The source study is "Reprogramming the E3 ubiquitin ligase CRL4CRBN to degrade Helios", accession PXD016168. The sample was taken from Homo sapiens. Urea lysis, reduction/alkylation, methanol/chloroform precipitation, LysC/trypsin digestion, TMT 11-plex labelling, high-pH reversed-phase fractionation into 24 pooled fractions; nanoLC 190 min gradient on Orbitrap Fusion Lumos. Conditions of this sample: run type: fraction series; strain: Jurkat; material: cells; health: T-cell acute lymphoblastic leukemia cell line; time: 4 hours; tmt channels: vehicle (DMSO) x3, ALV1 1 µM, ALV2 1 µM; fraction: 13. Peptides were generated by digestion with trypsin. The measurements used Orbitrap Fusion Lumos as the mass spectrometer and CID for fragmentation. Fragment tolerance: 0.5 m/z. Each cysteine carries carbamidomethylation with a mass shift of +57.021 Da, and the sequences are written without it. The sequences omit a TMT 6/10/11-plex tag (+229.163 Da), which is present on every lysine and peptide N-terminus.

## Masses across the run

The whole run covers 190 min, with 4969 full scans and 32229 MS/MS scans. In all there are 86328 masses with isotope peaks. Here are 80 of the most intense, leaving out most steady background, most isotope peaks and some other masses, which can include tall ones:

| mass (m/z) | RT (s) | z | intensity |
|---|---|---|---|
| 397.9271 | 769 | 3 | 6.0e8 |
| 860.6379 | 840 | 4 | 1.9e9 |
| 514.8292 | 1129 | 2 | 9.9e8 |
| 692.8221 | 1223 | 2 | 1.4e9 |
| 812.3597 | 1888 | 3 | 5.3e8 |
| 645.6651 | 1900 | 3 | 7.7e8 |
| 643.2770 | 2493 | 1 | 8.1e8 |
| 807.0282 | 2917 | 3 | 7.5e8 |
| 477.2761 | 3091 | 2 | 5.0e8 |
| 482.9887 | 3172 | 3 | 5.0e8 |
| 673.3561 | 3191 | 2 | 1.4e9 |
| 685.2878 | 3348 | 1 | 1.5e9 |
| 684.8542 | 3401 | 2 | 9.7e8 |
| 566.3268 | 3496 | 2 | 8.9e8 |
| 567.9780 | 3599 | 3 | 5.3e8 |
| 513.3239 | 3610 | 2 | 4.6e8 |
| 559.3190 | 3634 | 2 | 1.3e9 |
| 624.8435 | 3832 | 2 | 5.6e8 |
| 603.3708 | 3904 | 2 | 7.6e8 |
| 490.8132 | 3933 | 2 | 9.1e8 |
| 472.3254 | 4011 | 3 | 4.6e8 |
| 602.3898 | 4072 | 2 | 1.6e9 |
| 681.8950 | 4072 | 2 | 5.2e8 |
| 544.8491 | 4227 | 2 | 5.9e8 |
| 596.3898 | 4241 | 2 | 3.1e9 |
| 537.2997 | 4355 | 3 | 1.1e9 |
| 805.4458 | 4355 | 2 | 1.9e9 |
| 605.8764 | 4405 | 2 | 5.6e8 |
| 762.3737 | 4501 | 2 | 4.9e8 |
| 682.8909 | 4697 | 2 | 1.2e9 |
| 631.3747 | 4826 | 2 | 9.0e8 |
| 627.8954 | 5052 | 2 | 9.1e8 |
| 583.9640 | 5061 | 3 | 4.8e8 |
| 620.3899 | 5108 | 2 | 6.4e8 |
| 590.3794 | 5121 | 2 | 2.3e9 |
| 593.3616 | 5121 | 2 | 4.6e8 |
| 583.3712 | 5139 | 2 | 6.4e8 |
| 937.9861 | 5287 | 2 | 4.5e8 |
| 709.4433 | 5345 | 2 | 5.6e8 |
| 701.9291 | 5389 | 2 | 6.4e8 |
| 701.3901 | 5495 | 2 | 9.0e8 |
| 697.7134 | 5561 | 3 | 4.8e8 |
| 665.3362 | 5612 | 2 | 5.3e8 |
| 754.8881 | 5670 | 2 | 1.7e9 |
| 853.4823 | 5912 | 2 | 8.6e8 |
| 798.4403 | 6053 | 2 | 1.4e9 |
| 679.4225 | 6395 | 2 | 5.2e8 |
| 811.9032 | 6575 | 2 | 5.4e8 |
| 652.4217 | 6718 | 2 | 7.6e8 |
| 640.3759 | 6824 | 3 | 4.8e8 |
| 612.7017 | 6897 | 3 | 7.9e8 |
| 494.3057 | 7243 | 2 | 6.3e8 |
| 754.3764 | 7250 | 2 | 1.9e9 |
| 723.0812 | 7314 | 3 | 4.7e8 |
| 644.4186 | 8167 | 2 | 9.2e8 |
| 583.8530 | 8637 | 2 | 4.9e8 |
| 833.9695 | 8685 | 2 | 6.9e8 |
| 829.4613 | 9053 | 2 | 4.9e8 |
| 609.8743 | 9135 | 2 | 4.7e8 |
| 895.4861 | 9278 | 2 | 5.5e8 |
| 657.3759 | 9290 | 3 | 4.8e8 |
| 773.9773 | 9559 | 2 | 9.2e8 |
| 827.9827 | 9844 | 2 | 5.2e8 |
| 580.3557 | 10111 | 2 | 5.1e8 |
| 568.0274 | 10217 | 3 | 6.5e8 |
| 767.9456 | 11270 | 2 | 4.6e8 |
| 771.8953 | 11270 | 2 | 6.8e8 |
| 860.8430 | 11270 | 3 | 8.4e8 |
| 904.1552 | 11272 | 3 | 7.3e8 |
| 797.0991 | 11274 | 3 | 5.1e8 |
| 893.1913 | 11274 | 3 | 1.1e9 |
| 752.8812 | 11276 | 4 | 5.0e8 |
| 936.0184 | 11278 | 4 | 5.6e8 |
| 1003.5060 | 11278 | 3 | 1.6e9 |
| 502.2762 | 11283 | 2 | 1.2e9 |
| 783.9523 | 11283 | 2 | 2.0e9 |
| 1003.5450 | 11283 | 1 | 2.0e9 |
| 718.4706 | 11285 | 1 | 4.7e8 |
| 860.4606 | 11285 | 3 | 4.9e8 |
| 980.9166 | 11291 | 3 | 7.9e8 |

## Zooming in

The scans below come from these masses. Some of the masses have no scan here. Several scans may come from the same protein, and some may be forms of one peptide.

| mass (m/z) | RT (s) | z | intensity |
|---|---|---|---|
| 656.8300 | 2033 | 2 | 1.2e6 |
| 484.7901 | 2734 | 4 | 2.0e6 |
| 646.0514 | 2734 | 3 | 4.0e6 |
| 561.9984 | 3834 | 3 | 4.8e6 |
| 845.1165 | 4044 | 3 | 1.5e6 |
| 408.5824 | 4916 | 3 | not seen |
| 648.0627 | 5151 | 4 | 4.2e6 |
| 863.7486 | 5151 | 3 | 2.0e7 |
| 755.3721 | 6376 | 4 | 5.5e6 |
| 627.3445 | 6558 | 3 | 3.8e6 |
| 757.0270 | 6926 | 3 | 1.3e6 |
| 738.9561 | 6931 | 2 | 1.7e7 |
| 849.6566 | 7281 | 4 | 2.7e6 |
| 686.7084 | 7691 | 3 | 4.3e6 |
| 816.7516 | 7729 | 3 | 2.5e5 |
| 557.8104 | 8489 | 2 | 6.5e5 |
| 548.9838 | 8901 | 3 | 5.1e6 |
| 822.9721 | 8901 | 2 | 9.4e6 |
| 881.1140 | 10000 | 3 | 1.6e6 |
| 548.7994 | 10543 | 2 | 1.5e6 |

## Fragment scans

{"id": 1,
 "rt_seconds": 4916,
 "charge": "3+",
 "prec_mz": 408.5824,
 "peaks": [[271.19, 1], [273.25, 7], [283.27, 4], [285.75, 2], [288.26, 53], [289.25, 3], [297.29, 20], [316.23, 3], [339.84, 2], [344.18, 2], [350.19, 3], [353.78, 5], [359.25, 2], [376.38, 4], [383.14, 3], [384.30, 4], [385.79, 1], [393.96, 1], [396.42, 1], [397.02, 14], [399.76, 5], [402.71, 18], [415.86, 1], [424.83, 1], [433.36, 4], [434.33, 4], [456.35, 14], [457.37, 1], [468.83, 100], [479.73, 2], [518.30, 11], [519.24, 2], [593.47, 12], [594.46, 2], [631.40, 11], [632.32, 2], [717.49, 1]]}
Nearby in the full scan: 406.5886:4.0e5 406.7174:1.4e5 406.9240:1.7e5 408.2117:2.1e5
Proposed peptides:
1) ILHIDDIR, 98%
Interpreted peaks: [(468.83, "b(6)^2"), (288.26, "y(2)"), (297.29, "b(3)^2"), (456.35, "b(2)"), (593.47, "b(3)"), (518.30, "y(4)"), (631.40, "y(5)"), (353.78, "b(4)^2"), (316.23, "y(5)^2"), (594.46, "b(3)+i"), (632.32, "y(5)+i"), (519.24, "y(4)+i"), (457.37, "b(2)+i")]

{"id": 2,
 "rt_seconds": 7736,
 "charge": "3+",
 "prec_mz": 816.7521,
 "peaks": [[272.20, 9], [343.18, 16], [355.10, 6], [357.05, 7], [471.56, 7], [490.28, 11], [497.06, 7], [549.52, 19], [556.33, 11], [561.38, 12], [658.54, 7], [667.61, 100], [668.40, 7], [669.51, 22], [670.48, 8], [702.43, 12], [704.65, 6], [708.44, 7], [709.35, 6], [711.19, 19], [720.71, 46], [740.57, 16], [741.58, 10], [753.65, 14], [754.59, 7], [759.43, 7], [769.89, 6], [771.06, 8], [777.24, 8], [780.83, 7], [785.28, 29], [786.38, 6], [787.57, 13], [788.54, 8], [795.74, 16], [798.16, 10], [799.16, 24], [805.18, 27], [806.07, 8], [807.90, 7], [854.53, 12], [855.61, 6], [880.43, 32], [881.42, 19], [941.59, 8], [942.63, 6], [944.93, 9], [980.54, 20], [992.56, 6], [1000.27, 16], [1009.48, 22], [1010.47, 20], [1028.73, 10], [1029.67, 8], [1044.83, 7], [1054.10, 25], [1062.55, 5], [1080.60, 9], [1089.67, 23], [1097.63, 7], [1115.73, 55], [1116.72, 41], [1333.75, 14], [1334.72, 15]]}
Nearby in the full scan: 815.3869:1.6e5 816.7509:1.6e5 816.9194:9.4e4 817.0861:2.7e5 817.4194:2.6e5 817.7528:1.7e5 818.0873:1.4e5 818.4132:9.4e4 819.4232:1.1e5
Proposed peptides:
1) NVLLANSSSPQVEGDFAM(ox)APR, 99%
Interpreted peaks: [(667.61, "y(12)^2"), (1115.73, "b(9)"), (720.71, "b(12)^2"), (1116.72, "b(9)+i"), (880.43, "y(8)"), (785.28, "b(13)^2"), (1009.48, "y(9)"), (669.51, "b(4)"), (881.42, "y(8)+i"), (711.19, "y(13)^2"), (740.57, "b(5)"), (343.18, "y(3)"), (1334.72, "y(12)+i"), (1333.75, "y(12)"), (561.38, "y(5)"), (854.53, "b(6)"), (490.28, "y(4)"), (556.33, "b(3)"), (1028.73, "b(8)"), (798.16, "y(15)^2"), (741.58, "b(5)+i"), (272.20, "y(2)"), (944.93, "b(16)^2"), (670.48, "b(4)+i"), (1029.67, "b(8)+i"), (941.59, "b(7)"), (708.44, "y(6)"), (1097.63, "b(9)-H2O"), (658.54, "y(12)-H2O^2"), (855.61, "b(6)+i"), (942.63, "b(7)+i"), (992.56, "y(9)-NH3")]

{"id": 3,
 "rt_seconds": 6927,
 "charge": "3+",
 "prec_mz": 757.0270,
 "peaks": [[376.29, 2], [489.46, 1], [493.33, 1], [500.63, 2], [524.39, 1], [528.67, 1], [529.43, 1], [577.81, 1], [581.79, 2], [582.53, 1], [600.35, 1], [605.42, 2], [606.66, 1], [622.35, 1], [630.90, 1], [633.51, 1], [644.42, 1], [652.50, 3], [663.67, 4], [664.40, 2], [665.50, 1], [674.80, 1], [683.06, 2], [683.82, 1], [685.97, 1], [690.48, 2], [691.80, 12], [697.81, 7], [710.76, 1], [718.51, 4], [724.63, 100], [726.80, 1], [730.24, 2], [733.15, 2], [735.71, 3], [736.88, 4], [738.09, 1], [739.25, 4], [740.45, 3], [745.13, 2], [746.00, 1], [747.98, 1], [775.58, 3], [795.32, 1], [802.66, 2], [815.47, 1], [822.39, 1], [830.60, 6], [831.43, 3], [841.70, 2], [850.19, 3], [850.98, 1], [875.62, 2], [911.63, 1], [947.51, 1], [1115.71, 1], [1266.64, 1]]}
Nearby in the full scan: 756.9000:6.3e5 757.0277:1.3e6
Proposed peptides: not identified

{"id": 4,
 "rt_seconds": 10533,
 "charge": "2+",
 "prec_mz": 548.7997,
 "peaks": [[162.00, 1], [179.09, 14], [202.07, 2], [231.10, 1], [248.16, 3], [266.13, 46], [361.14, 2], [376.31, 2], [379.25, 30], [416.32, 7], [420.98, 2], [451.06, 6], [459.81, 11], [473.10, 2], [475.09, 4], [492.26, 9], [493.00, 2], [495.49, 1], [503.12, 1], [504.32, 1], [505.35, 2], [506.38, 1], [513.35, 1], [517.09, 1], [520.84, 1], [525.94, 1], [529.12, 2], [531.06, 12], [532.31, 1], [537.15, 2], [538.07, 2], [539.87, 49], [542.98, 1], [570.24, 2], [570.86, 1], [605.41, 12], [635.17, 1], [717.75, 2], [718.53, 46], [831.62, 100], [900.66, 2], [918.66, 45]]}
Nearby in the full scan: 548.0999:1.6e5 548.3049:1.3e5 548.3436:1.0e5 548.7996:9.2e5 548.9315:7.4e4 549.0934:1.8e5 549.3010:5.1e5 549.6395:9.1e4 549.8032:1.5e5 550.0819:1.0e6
Proposed peptides:
1) DFIILSC, 99%
Interpreted peaks: [(831.62, "b(5)"), (539.87, "p-H2O^2"), (718.53, "b(4)"), (266.13, "y(2)"), (918.66, "b(6)"), (379.25, "y(3)"), (179.09, "y(1)"), (605.41, "y(5) or b(3)"), (492.26, "y(4) or b(2)"), (248.16, "y(2)-H2O"), (361.14, "y(3)-H2O")]

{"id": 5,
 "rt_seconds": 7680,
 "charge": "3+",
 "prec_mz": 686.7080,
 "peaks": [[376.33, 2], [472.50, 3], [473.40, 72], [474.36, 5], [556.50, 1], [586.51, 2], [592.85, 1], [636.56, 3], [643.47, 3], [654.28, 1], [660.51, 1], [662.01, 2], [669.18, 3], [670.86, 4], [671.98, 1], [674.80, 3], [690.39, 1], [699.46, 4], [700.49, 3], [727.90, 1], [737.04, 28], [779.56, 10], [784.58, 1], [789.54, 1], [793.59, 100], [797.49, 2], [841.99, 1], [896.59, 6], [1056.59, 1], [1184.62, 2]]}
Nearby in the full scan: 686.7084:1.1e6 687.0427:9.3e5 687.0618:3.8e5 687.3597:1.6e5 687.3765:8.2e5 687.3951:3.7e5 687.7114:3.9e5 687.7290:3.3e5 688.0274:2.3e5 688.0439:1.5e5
Proposed peptides:
1) YYLQVCQSSGGIPK, 99%
Interpreted peaks: [(793.59, "b(12)^2"), (473.40, "y(2)"), (737.04, "b(11)^2"), (779.56, "b(4)-H2O"), (896.59, "b(5)"), (474.36, "y(2)+i"), (670.86, "b(9)-H2O^2"), (699.46, "b(10)-H2O^2"), (636.56, "b(8)^2"), (643.47, "y(4)"), (797.49, "b(4)"), (1184.62, "b(7)"), (376.33, "y(1)"), (586.51, "y(3)"), (1056.59, "b(6)")]

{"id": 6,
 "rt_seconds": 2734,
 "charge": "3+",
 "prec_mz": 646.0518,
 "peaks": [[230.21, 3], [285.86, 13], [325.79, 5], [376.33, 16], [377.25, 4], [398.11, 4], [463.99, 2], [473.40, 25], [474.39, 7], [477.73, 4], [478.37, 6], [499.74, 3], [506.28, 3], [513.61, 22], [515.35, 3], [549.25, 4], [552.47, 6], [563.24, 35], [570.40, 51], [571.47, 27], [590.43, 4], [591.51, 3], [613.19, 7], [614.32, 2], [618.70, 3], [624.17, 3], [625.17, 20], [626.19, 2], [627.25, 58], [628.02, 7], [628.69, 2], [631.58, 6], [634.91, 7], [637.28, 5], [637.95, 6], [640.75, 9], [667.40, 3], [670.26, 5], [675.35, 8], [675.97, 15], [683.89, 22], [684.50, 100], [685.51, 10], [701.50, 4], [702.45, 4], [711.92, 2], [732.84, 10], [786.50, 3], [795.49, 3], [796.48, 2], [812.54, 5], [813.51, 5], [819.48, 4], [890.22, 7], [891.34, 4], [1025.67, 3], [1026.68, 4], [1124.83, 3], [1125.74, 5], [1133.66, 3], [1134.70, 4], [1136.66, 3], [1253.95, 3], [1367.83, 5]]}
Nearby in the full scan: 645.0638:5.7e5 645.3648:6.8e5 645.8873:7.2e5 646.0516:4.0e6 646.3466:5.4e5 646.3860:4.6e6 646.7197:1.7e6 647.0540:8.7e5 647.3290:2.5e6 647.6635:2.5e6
Proposed peptides:
1) REPQTLAVQNPPK, 99%
Interpreted peaks: [(684.50, "y(4)"), (627.25, "b(9)^2"), (570.40, "y(3)"), (563.24, "b(8)^2"), (473.40, "y(2)"), (683.89, "b(10)^2"), (513.61, "b(7)^2"), (376.33, "y(1)"), (285.86, "y(3)^2"), (685.51, "y(4)+i"), (732.84, "b(11)^2"), (474.39, "y(2)+i"), (552.47, "y(3)-H2O"), (812.54, "y(5)"), (377.25, "y(1)+i"), (1124.83, "b(8)"), (515.35, "b(2)"), (1025.67, "b(7)"), (795.49, "y(5)-NH3")]

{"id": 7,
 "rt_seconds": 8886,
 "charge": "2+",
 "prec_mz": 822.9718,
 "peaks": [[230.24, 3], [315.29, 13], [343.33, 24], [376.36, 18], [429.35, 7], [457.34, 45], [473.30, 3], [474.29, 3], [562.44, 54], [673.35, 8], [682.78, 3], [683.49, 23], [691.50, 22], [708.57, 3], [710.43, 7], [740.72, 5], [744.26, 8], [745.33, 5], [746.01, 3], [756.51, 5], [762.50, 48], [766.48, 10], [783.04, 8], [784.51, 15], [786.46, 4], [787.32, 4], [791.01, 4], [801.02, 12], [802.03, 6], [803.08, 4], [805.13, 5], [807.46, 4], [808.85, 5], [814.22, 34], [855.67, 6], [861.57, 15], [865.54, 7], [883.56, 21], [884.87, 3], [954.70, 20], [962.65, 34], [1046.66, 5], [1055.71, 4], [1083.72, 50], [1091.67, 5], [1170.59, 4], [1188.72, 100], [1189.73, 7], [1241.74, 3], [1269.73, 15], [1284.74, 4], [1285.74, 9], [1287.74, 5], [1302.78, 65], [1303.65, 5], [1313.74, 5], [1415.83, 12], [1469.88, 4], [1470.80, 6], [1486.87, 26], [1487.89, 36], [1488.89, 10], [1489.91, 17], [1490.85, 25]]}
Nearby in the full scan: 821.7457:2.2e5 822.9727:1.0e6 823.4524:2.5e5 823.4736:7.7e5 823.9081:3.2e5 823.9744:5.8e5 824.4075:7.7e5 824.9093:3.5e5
Proposed peptides:
1) INPETVAEWK, 99%
Interpreted peaks: [(1188.72, "y(8)"), (1302.78, "y(9)"), (562.44, "y(2)"), (1083.72, "b(8)"), (762.50, "y(4)"), (457.34, "b(2)"), (814.22, "p-H2O^2"), (962.65, "y(6)"), (343.33, "b(1)"), (683.49, "b(4)"), (691.50, "y(3)"), (883.56, "b(6)"), (954.70, "b(7)"), (376.36, "y(1)"), (784.51, "b(5)"), (1269.73, "b(9)"), (861.57, "y(5)"), (315.29, "a(1)"), (766.48, "b(5)-H2O"), (1285.74, "y(9)-NH3"), (1189.73, "y(8)+i"), (429.35, "a(2)"), (865.54, "b(6)-H2O"), (855.67, "a(6)"), (1091.67, "y(7)"), (1303.65, "y(9)+i"), (756.51, "a(5)"), (1284.74, "y(9)-H2O"), (1055.71, "a(8)"), (1241.74, "a(9)")]

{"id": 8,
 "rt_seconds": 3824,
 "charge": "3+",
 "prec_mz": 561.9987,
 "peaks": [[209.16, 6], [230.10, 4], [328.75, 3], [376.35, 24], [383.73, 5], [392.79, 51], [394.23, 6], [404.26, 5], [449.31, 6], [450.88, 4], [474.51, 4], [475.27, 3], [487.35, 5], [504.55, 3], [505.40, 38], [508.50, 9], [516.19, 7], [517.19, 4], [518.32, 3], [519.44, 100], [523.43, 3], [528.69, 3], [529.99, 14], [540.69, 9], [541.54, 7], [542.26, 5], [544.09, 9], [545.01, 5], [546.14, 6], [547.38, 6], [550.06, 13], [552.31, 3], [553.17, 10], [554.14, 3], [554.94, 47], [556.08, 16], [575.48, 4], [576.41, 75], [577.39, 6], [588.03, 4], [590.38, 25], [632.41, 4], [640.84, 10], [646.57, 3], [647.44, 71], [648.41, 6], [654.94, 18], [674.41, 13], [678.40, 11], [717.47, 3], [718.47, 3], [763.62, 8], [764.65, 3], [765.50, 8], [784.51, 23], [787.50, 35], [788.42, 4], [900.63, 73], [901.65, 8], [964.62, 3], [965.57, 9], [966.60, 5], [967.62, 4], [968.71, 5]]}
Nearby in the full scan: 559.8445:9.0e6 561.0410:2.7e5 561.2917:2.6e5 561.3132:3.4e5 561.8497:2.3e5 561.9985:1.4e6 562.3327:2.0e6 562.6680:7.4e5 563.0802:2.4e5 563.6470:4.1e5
Proposed peptides:
1) NGTTALIHAAEK, 99%
Interpreted peaks: [(519.44, "b(8)^2"), (576.41, "y(3)"), (900.63, "b(7)"), (647.44, "y(4)"), (392.79, "y(5)^2"), (554.94, "b(9)^2"), (505.40, "y(2)"), (787.50, "b(6)"), (590.38, "b(10)^2"), (376.35, "y(1)"), (784.51, "y(5)"), (654.94, "b(11)^2"), (674.41, "b(5)"), (901.65, "b(7)+i"), (394.23, "b(6)^2"), (449.31, "y(6)^2"), (577.39, "y(3)+i"), (648.41, "y(4)+i"), (487.35, "y(2)-H2O"), (788.42, "b(6)+i"), (450.88, "b(7)^2")]

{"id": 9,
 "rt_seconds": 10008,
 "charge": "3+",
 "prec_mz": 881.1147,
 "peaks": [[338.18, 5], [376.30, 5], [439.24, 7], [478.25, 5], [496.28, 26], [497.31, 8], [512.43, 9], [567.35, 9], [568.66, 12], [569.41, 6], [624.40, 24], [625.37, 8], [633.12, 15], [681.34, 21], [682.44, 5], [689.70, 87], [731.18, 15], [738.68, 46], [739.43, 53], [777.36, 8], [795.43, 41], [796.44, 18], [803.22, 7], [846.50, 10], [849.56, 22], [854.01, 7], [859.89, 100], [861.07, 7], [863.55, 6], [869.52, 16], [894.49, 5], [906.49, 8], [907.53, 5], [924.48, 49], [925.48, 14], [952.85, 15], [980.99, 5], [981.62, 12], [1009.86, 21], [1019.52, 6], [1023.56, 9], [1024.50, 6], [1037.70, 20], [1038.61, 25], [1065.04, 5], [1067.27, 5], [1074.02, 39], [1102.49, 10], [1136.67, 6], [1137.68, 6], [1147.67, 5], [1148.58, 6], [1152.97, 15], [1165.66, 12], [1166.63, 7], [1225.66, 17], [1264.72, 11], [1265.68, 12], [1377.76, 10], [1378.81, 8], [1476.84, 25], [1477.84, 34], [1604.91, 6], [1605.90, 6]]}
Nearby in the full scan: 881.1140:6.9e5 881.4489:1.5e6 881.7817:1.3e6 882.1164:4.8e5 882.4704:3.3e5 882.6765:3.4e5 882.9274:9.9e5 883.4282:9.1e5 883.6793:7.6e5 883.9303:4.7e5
Proposed peptides:
1) AFCTGQELQLVQLEGGGGAGTYR, 99%
Interpreted peaks: [(859.89, "b(13)^2"), (689.70, "y(14)^2"), (924.48, "y(10)"), (738.68, "b(11)^2"), (795.43, "y(9)"), (1074.02, "b(19)^2"), (496.28, "y(4)"), (1476.84, "b(11)"), (624.40, "y(6)"), (1009.86, "b(17)^2"), (681.34, "y(7)"), (1037.70, "y(11)"), (796.44, "y(9)+i"), (952.85, "b(15)^2"), (633.12, "y(13)^2"), (1152.97, "b(21)^2"), (925.48, "y(10)+i"), (1165.66, "y(12)"), (1264.72, "y(13) or b(9)"), (1102.49, "b(20)^2"), (1377.76, "b(10) or y(14)"), (512.43, "b(7)^2"), (567.35, "y(5)"), (1023.56, "b(7)"), (906.49, "y(10)-H2O"), (625.37, "y(6)+i"), (777.36, "y(9)-H2O"), (497.31, "y(4)+i"), (439.24, "y(3)"), (803.22, "b(12)^2"), (1166.63, "y(12)+i"), (1136.67, "b(8)"), (1604.91, "b(12)"), (1019.52, "y(11)-H2O"), (1605.90, "b(12)+i"), (1024.50, "b(7)+i"), (1148.58, "y(12)-NH3"), (478.25, "y(4)-H2O"), (682.44, "y(7)+i"), (338.18, "y(2)"), (980.99, "b(16)^2"), (1147.67, "y(12)-H2O"), (894.49, "b(6)")]

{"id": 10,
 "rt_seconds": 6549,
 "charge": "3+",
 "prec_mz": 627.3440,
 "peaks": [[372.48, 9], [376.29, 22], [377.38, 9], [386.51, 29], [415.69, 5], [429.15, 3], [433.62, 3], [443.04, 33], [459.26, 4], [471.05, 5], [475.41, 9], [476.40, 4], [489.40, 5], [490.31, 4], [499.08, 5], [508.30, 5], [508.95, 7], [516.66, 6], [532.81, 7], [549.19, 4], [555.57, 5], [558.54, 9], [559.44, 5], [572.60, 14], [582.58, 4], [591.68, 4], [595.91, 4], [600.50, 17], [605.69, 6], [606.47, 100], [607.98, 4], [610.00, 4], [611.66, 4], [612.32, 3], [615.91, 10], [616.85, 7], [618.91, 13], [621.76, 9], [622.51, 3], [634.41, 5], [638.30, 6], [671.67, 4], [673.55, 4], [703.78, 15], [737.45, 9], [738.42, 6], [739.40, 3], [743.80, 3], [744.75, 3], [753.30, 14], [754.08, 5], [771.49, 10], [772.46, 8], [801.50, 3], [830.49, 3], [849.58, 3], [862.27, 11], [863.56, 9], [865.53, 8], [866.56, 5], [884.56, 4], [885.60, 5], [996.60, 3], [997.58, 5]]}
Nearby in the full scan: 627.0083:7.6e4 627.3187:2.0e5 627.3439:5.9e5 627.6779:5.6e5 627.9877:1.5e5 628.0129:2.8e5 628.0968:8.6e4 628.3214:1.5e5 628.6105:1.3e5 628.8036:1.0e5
Proposed peptides:
1) VFGTHLMQDM(ox)VK, 95%
Interpreted peaks: [(606.47, "a(4)"), (443.04, "b(6)^2"), (386.51, "b(5)^2"), (376.29, "y(1)"), (703.78, "b(10)^2"), (572.60, "b(8)^2"), (753.30, "b(11)^2"), (771.49, "b(5)"), (475.41, "y(2)"), (737.45, "y(4)"), (865.53, "y(5)"), (634.41, "b(4)"), (508.30, "b(7)^2"), (997.58, "b(7)-H2O"), (884.56, "b(6)"), (996.60, "y(6)")]

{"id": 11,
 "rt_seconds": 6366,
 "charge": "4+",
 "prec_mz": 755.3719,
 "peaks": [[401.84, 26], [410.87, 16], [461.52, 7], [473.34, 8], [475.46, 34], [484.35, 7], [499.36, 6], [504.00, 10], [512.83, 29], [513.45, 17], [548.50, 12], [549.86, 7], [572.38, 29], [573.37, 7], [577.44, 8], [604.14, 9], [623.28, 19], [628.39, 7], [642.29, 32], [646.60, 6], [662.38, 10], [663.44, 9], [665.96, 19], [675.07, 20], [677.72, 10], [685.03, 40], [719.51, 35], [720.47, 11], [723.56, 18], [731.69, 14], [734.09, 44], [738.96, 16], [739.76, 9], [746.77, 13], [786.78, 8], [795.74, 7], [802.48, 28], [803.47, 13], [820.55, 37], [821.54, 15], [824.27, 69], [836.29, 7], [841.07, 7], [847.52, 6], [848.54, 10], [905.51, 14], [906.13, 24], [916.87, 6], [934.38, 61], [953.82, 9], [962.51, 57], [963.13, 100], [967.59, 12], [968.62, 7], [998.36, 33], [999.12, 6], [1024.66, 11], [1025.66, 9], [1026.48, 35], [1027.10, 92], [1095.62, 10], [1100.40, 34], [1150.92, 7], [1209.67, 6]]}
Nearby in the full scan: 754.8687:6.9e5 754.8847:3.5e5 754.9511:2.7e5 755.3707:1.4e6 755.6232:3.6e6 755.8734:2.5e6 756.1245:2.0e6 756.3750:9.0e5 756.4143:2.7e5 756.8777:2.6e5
Proposed peptides:
1) EGGVFTFGAGGYGQLGHNSTSHEINPR, 99%
Interpreted peaks: [(824.27, "y(15)^2"), (934.38, "y(17)^2"), (962.51, "y(18)^2"), (734.09, "y(21)^3"), (685.03, "y(20)^3"), (820.55, "b(6)"), (1026.48, "y(20)^2"), (719.51, "b(5)"), (1100.40, "y(21)^2"), (998.36, "y(19)^2"), (642.29, "y(18)^3"), (572.38, "b(4)"), (802.48, "b(6)-H2O"), (675.07, "y(12)^2"), (623.28, "y(17)^3"), (821.54, "b(6)+i"), (905.51, "y(16)^2"), (731.69, "y(13)^2"), (803.47, "b(6)-H2O+i"), (967.59, "b(7)"), (1024.66, "b(8)"), (720.47, "b(5)+i"), (1095.62, "b(9)"), (1025.66, "b(8)+i"), (473.34, "b(3)"), (549.86, "y(15)^3"), (628.39, "y(5)"), (573.37, "b(4)+i"), (1150.92, "y(22)^2"), (968.62, "b(7)+i"), (836.29, "b(15)^2"), (795.74, "y(14)^2"), (646.60, "y(11)^2"), (499.36, "y(4)"), (1209.67, "b(11)")]

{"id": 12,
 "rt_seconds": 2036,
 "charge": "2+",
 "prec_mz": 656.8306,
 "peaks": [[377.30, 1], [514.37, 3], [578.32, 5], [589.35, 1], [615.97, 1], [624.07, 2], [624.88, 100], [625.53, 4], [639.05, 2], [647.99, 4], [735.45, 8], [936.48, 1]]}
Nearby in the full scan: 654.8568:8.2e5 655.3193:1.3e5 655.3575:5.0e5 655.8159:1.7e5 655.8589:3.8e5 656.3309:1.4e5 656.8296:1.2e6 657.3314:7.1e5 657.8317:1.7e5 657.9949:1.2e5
Proposed peptides:
1) FSGVDM(ox)NAAR, 60%
Interpreted peaks: [(735.45, "b(5)"), (578.32, "y(5)"), (647.99, "p-H2O^2"), (377.30, "b(1)")]

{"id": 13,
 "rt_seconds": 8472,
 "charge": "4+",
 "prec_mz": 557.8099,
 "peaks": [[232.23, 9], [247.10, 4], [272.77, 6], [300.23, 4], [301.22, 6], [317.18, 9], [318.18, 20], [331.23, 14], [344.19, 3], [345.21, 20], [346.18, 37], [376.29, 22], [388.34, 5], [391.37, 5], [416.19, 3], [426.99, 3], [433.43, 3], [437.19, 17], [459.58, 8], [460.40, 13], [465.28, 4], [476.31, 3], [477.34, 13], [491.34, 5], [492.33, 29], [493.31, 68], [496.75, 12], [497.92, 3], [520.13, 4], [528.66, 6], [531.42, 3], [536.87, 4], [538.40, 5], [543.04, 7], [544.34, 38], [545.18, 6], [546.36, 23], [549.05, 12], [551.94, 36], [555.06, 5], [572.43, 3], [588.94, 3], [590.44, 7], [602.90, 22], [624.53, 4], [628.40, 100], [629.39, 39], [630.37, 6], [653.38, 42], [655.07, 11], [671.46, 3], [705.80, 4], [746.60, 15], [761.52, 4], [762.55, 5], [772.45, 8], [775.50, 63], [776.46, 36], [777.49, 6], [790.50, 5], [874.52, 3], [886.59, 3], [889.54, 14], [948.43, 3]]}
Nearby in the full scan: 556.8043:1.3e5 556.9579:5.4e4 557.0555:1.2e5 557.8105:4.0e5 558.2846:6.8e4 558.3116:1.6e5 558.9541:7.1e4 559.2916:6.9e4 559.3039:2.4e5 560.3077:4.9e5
Proposed peptides: unassigned

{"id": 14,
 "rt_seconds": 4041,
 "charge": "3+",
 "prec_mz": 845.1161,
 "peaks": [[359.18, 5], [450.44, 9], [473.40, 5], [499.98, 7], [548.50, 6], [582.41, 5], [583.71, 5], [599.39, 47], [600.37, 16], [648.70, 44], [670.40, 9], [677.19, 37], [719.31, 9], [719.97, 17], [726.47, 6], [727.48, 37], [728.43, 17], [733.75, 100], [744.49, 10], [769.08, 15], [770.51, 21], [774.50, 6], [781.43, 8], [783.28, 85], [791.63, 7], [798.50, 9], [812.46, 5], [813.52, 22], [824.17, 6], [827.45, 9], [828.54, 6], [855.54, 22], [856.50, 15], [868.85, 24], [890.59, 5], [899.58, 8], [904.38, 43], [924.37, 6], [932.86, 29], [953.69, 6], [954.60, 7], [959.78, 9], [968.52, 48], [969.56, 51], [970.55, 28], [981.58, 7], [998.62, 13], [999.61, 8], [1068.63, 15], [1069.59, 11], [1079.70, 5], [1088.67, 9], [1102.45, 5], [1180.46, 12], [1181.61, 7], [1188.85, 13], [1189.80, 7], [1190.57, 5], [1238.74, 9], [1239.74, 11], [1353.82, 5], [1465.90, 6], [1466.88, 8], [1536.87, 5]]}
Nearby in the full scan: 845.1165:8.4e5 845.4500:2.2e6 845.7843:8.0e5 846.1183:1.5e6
Proposed peptides:
1) ESRPAEVPAEGLVNGAGAPGGGGVR, 99%
Interpreted peaks: [(733.75, "b(12)^2"), (783.28, "b(13)^2"), (969.56, "y(12)"), (599.39, "y(7)"), (648.70, "b(10)^2"), (904.38, "b(16)^2"), (677.19, "b(11)^2"), (727.48, "y(9)"), (932.86, "b(17)^2"), (970.55, "y(12)+i"), (868.85, "b(15)^2"), (855.54, "y(11)"), (770.51, "b(5)"), (719.97, "y(17)^2"), (728.43, "y(9)+i"), (600.37, "y(7)+i"), (856.50, "y(11)+i"), (1068.63, "y(13)"), (998.62, "b(7)"), (1180.46, "b(24)^2"), (1069.59, "y(13)+i"), (450.44, "b(6)^2"), (798.50, "y(10)"), (670.40, "y(8)"), (1238.74, "y(15)"), (899.58, "b(6)"), (781.43, "y(10)-NH3"), (999.61, "b(7)+i"), (499.98, "b(7)^2"), (981.58, "b(7)-NH3"), (548.50, "b(8)^2"), (1465.90, "b(12)"), (359.18, "b(1)")]

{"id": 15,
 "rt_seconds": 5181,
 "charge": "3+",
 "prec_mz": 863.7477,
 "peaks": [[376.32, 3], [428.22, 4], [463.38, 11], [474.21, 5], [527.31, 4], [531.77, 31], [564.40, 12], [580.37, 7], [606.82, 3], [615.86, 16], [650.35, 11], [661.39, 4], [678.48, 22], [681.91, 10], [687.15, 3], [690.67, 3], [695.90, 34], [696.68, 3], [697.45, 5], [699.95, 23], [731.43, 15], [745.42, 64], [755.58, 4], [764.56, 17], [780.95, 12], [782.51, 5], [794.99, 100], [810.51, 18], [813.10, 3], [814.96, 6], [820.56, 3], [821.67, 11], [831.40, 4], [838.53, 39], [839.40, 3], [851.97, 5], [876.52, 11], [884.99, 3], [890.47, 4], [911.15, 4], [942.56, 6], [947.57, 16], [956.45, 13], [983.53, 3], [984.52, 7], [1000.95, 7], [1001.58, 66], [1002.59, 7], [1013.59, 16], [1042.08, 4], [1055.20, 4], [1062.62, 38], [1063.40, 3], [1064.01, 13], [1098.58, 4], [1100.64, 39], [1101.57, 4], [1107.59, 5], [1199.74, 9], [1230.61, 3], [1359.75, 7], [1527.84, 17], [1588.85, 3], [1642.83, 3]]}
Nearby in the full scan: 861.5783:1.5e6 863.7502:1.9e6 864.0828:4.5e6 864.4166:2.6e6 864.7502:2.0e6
Proposed peptides:
1) SYCGIHDPACVVYCNTSK, 99%
Interpreted peaks: [(794.99, "b(12)^2"), (1001.58, "y(6)"), (745.42, "b(11)^2"), (1100.64, "y(7)"), (838.53, "y(5)"), (1062.62, "b(7)"), (695.90, "b(10)^2"), (531.77, "b(7)^2"), (678.48, "y(4)"), (810.51, "b(5)"), (1527.84, "y(11)"), (764.56, "y(11)^2"), (1013.59, "b(15)^2"), (947.57, "b(6)"), (615.86, "b(9)^2"), (1064.01, "b(16)^2"), (956.45, "b(14)^2"), (564.40, "y(3)"), (463.38, "y(2)"), (876.52, "b(13)^2"), (1199.74, "y(8)"), (1002.59, "y(6)+i"), (984.52, "y(6)-NH3"), (1359.75, "y(9)"), (580.37, "b(8)^2"), (1107.59, "b(17)^2"), (782.51, "a(5)"), (697.45, "b(4)"), (1101.57, "y(7)+i"), (755.58, "y(11)-H2O^2"), (890.47, "y(13)^2"), (1098.58, "b(17)-H2O^2"), (661.39, "y(4)-NH3"), (820.56, "y(5)-H2O"), (1588.85, "b(12)"), (839.40, "y(5)+i"), (813.10, "y(12)-H2O^2"), (983.53, "y(6)-H2O"), (1230.61, "b(9)"), (606.82, "b(9)-H2O^2"), (376.32, "y(1)"), (1642.83, "y(12)")]

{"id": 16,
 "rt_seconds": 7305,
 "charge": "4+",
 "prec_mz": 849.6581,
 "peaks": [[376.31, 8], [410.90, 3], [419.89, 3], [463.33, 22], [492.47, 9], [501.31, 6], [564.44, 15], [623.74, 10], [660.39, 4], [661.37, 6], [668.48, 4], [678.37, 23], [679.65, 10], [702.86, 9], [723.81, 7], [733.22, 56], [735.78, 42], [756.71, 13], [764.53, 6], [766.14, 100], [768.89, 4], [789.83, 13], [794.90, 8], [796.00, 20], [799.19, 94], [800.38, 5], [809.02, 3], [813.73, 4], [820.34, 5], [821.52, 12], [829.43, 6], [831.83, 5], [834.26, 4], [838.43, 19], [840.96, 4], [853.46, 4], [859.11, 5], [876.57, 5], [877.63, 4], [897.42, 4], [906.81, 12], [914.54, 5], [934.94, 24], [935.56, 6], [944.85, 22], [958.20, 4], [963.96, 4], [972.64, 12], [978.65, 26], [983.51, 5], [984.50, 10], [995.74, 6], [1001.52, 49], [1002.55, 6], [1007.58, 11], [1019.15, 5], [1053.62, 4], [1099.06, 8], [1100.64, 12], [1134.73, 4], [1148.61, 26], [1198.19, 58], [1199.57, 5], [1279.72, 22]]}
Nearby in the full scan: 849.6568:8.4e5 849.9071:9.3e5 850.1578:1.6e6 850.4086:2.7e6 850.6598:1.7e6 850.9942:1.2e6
Compared with scan 15, this peptide measures about 806.38 Da heavier. Shared peaks include that scan's y(2), y(3), y(4), y(5), y(6), y(7), y(8) and y(11)^2. Moved by the same mass, divided by the ion's charge: that scan's b(7)^2 to 934.94 (b(14)^2 here), b(9)^2 to 1019.15 (b(16)^2 here), b(10)^2 to 1099.06 (b(17)^2 here), b(11)^2 to 1148.61 (b(18)^2 here), b(12)^2 to 1198.19 (b(19)^2 here).
Proposed peptides:
1) DLPIHACSYCGIHDPACVVYCNTSK, 99%
Interpreted peaks: [(766.14, "b(18)^3"), (799.19, "b(19)^3"), (1198.19, "b(19)^2"), (733.22, "b(17)^3"), (1001.52, "y(6)"), (978.65, "b(23)^3"), (1148.61, "b(18)^2"), (934.94, "b(14)^2"), (678.37, "y(4)"), (944.85, "b(22)^3"), (1279.72, "b(20)^2"), (463.33, "y(2)"), (838.43, "y(5)"), (564.44, "y(3)"), (1100.64, "y(7)"), (906.81, "b(21)^3"), (1007.58, "b(24)^3"), (984.50, "y(6)-NH3"), (623.74, "b(14)^3"), (376.31, "y(1)"), (1099.06, "b(17)^2"), (723.81, "b(10)^2"), (501.31, "y(6)^2"), (661.37, "y(4)-NH3"), (764.53, "y(11)^2"), (1002.55, "y(6)+i"), (1019.15, "b(16)^2"), (876.57, "b(6)"), (820.34, "y(5)-H2O"), (1199.57, "y(8)"), (660.39, "y(4)-H2O"), (668.48, "b(4)"), (419.89, "y(5)^2"), (809.02, "b(12)^2")]

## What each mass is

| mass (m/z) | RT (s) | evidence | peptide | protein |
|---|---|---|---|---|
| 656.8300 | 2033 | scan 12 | FSGVDM(ox)NAAR (uncertain) | HERC4, if the peptide is right |
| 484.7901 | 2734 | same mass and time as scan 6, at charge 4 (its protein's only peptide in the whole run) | REPQTLAVQNPPK | ERICH1 (rests on one peptide) |
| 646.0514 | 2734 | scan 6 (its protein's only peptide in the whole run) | REPQTLAVQNPPK | ERICH1 (rests on one peptide) |
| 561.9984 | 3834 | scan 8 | NGTTALIHAAEK | MPHOSPH8 |
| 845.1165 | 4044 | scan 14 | ESRPAEVPAEGLVNGAGAPGGGGVR | EHBP1L1 |
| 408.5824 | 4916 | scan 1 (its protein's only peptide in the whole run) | ILHIDDIR | DBF4 (rests on one peptide) |
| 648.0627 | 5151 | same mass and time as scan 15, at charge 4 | SYCGIHDPACVVYCNTSK | UPF1 |
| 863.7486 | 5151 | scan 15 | SYCGIHDPACVVYCNTSK | UPF1 |
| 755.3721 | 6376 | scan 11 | EGGVFTFGAGGYGQLGHNSTSHEINPR | HERC4 |
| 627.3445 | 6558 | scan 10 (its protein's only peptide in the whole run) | VFGTHLMQDM(ox)VK | NAA35 (rests on one peptide) |
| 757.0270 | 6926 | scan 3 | unknown | - |
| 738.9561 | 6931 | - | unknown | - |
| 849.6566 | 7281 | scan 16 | DLPIHACSYCGIHDPACVVYCNTSK | UPF1 |
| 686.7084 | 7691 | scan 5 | YYLQVCQSSGGIPK | FANCI |
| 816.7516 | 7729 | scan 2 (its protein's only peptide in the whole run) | NVLLANSSSPQVEGDFAM(ox)APR | ANGEL1 (rests on one peptide) |
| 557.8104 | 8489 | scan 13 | unknown | - |
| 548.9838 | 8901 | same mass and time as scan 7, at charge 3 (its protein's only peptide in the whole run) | INPETVAEWK | OBI1 (rests on one peptide) |
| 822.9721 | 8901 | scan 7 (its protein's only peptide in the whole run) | INPETVAEWK | OBI1 (rests on one peptide) |
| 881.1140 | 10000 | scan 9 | AFCTGQELQLVQLEGGGGAGTYR | EHBP1L1 |
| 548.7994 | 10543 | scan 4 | DFIILSC | UPF1 |

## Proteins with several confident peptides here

- Scans 4, 15 and 16: 3 peptides of Regulator of nonsense transcripts 1 (UPF1, Q92900). These scans cover residues 117-141 and 846-852 of its 1129 residues.
- Scans 9 and 14: 2 peptides of EH domain-binding protein 1-like protein 1 (EHBP1L1, Q8N3D4). These scans cover residues 1139-1161 and 1228-1252 of its 1523 residues.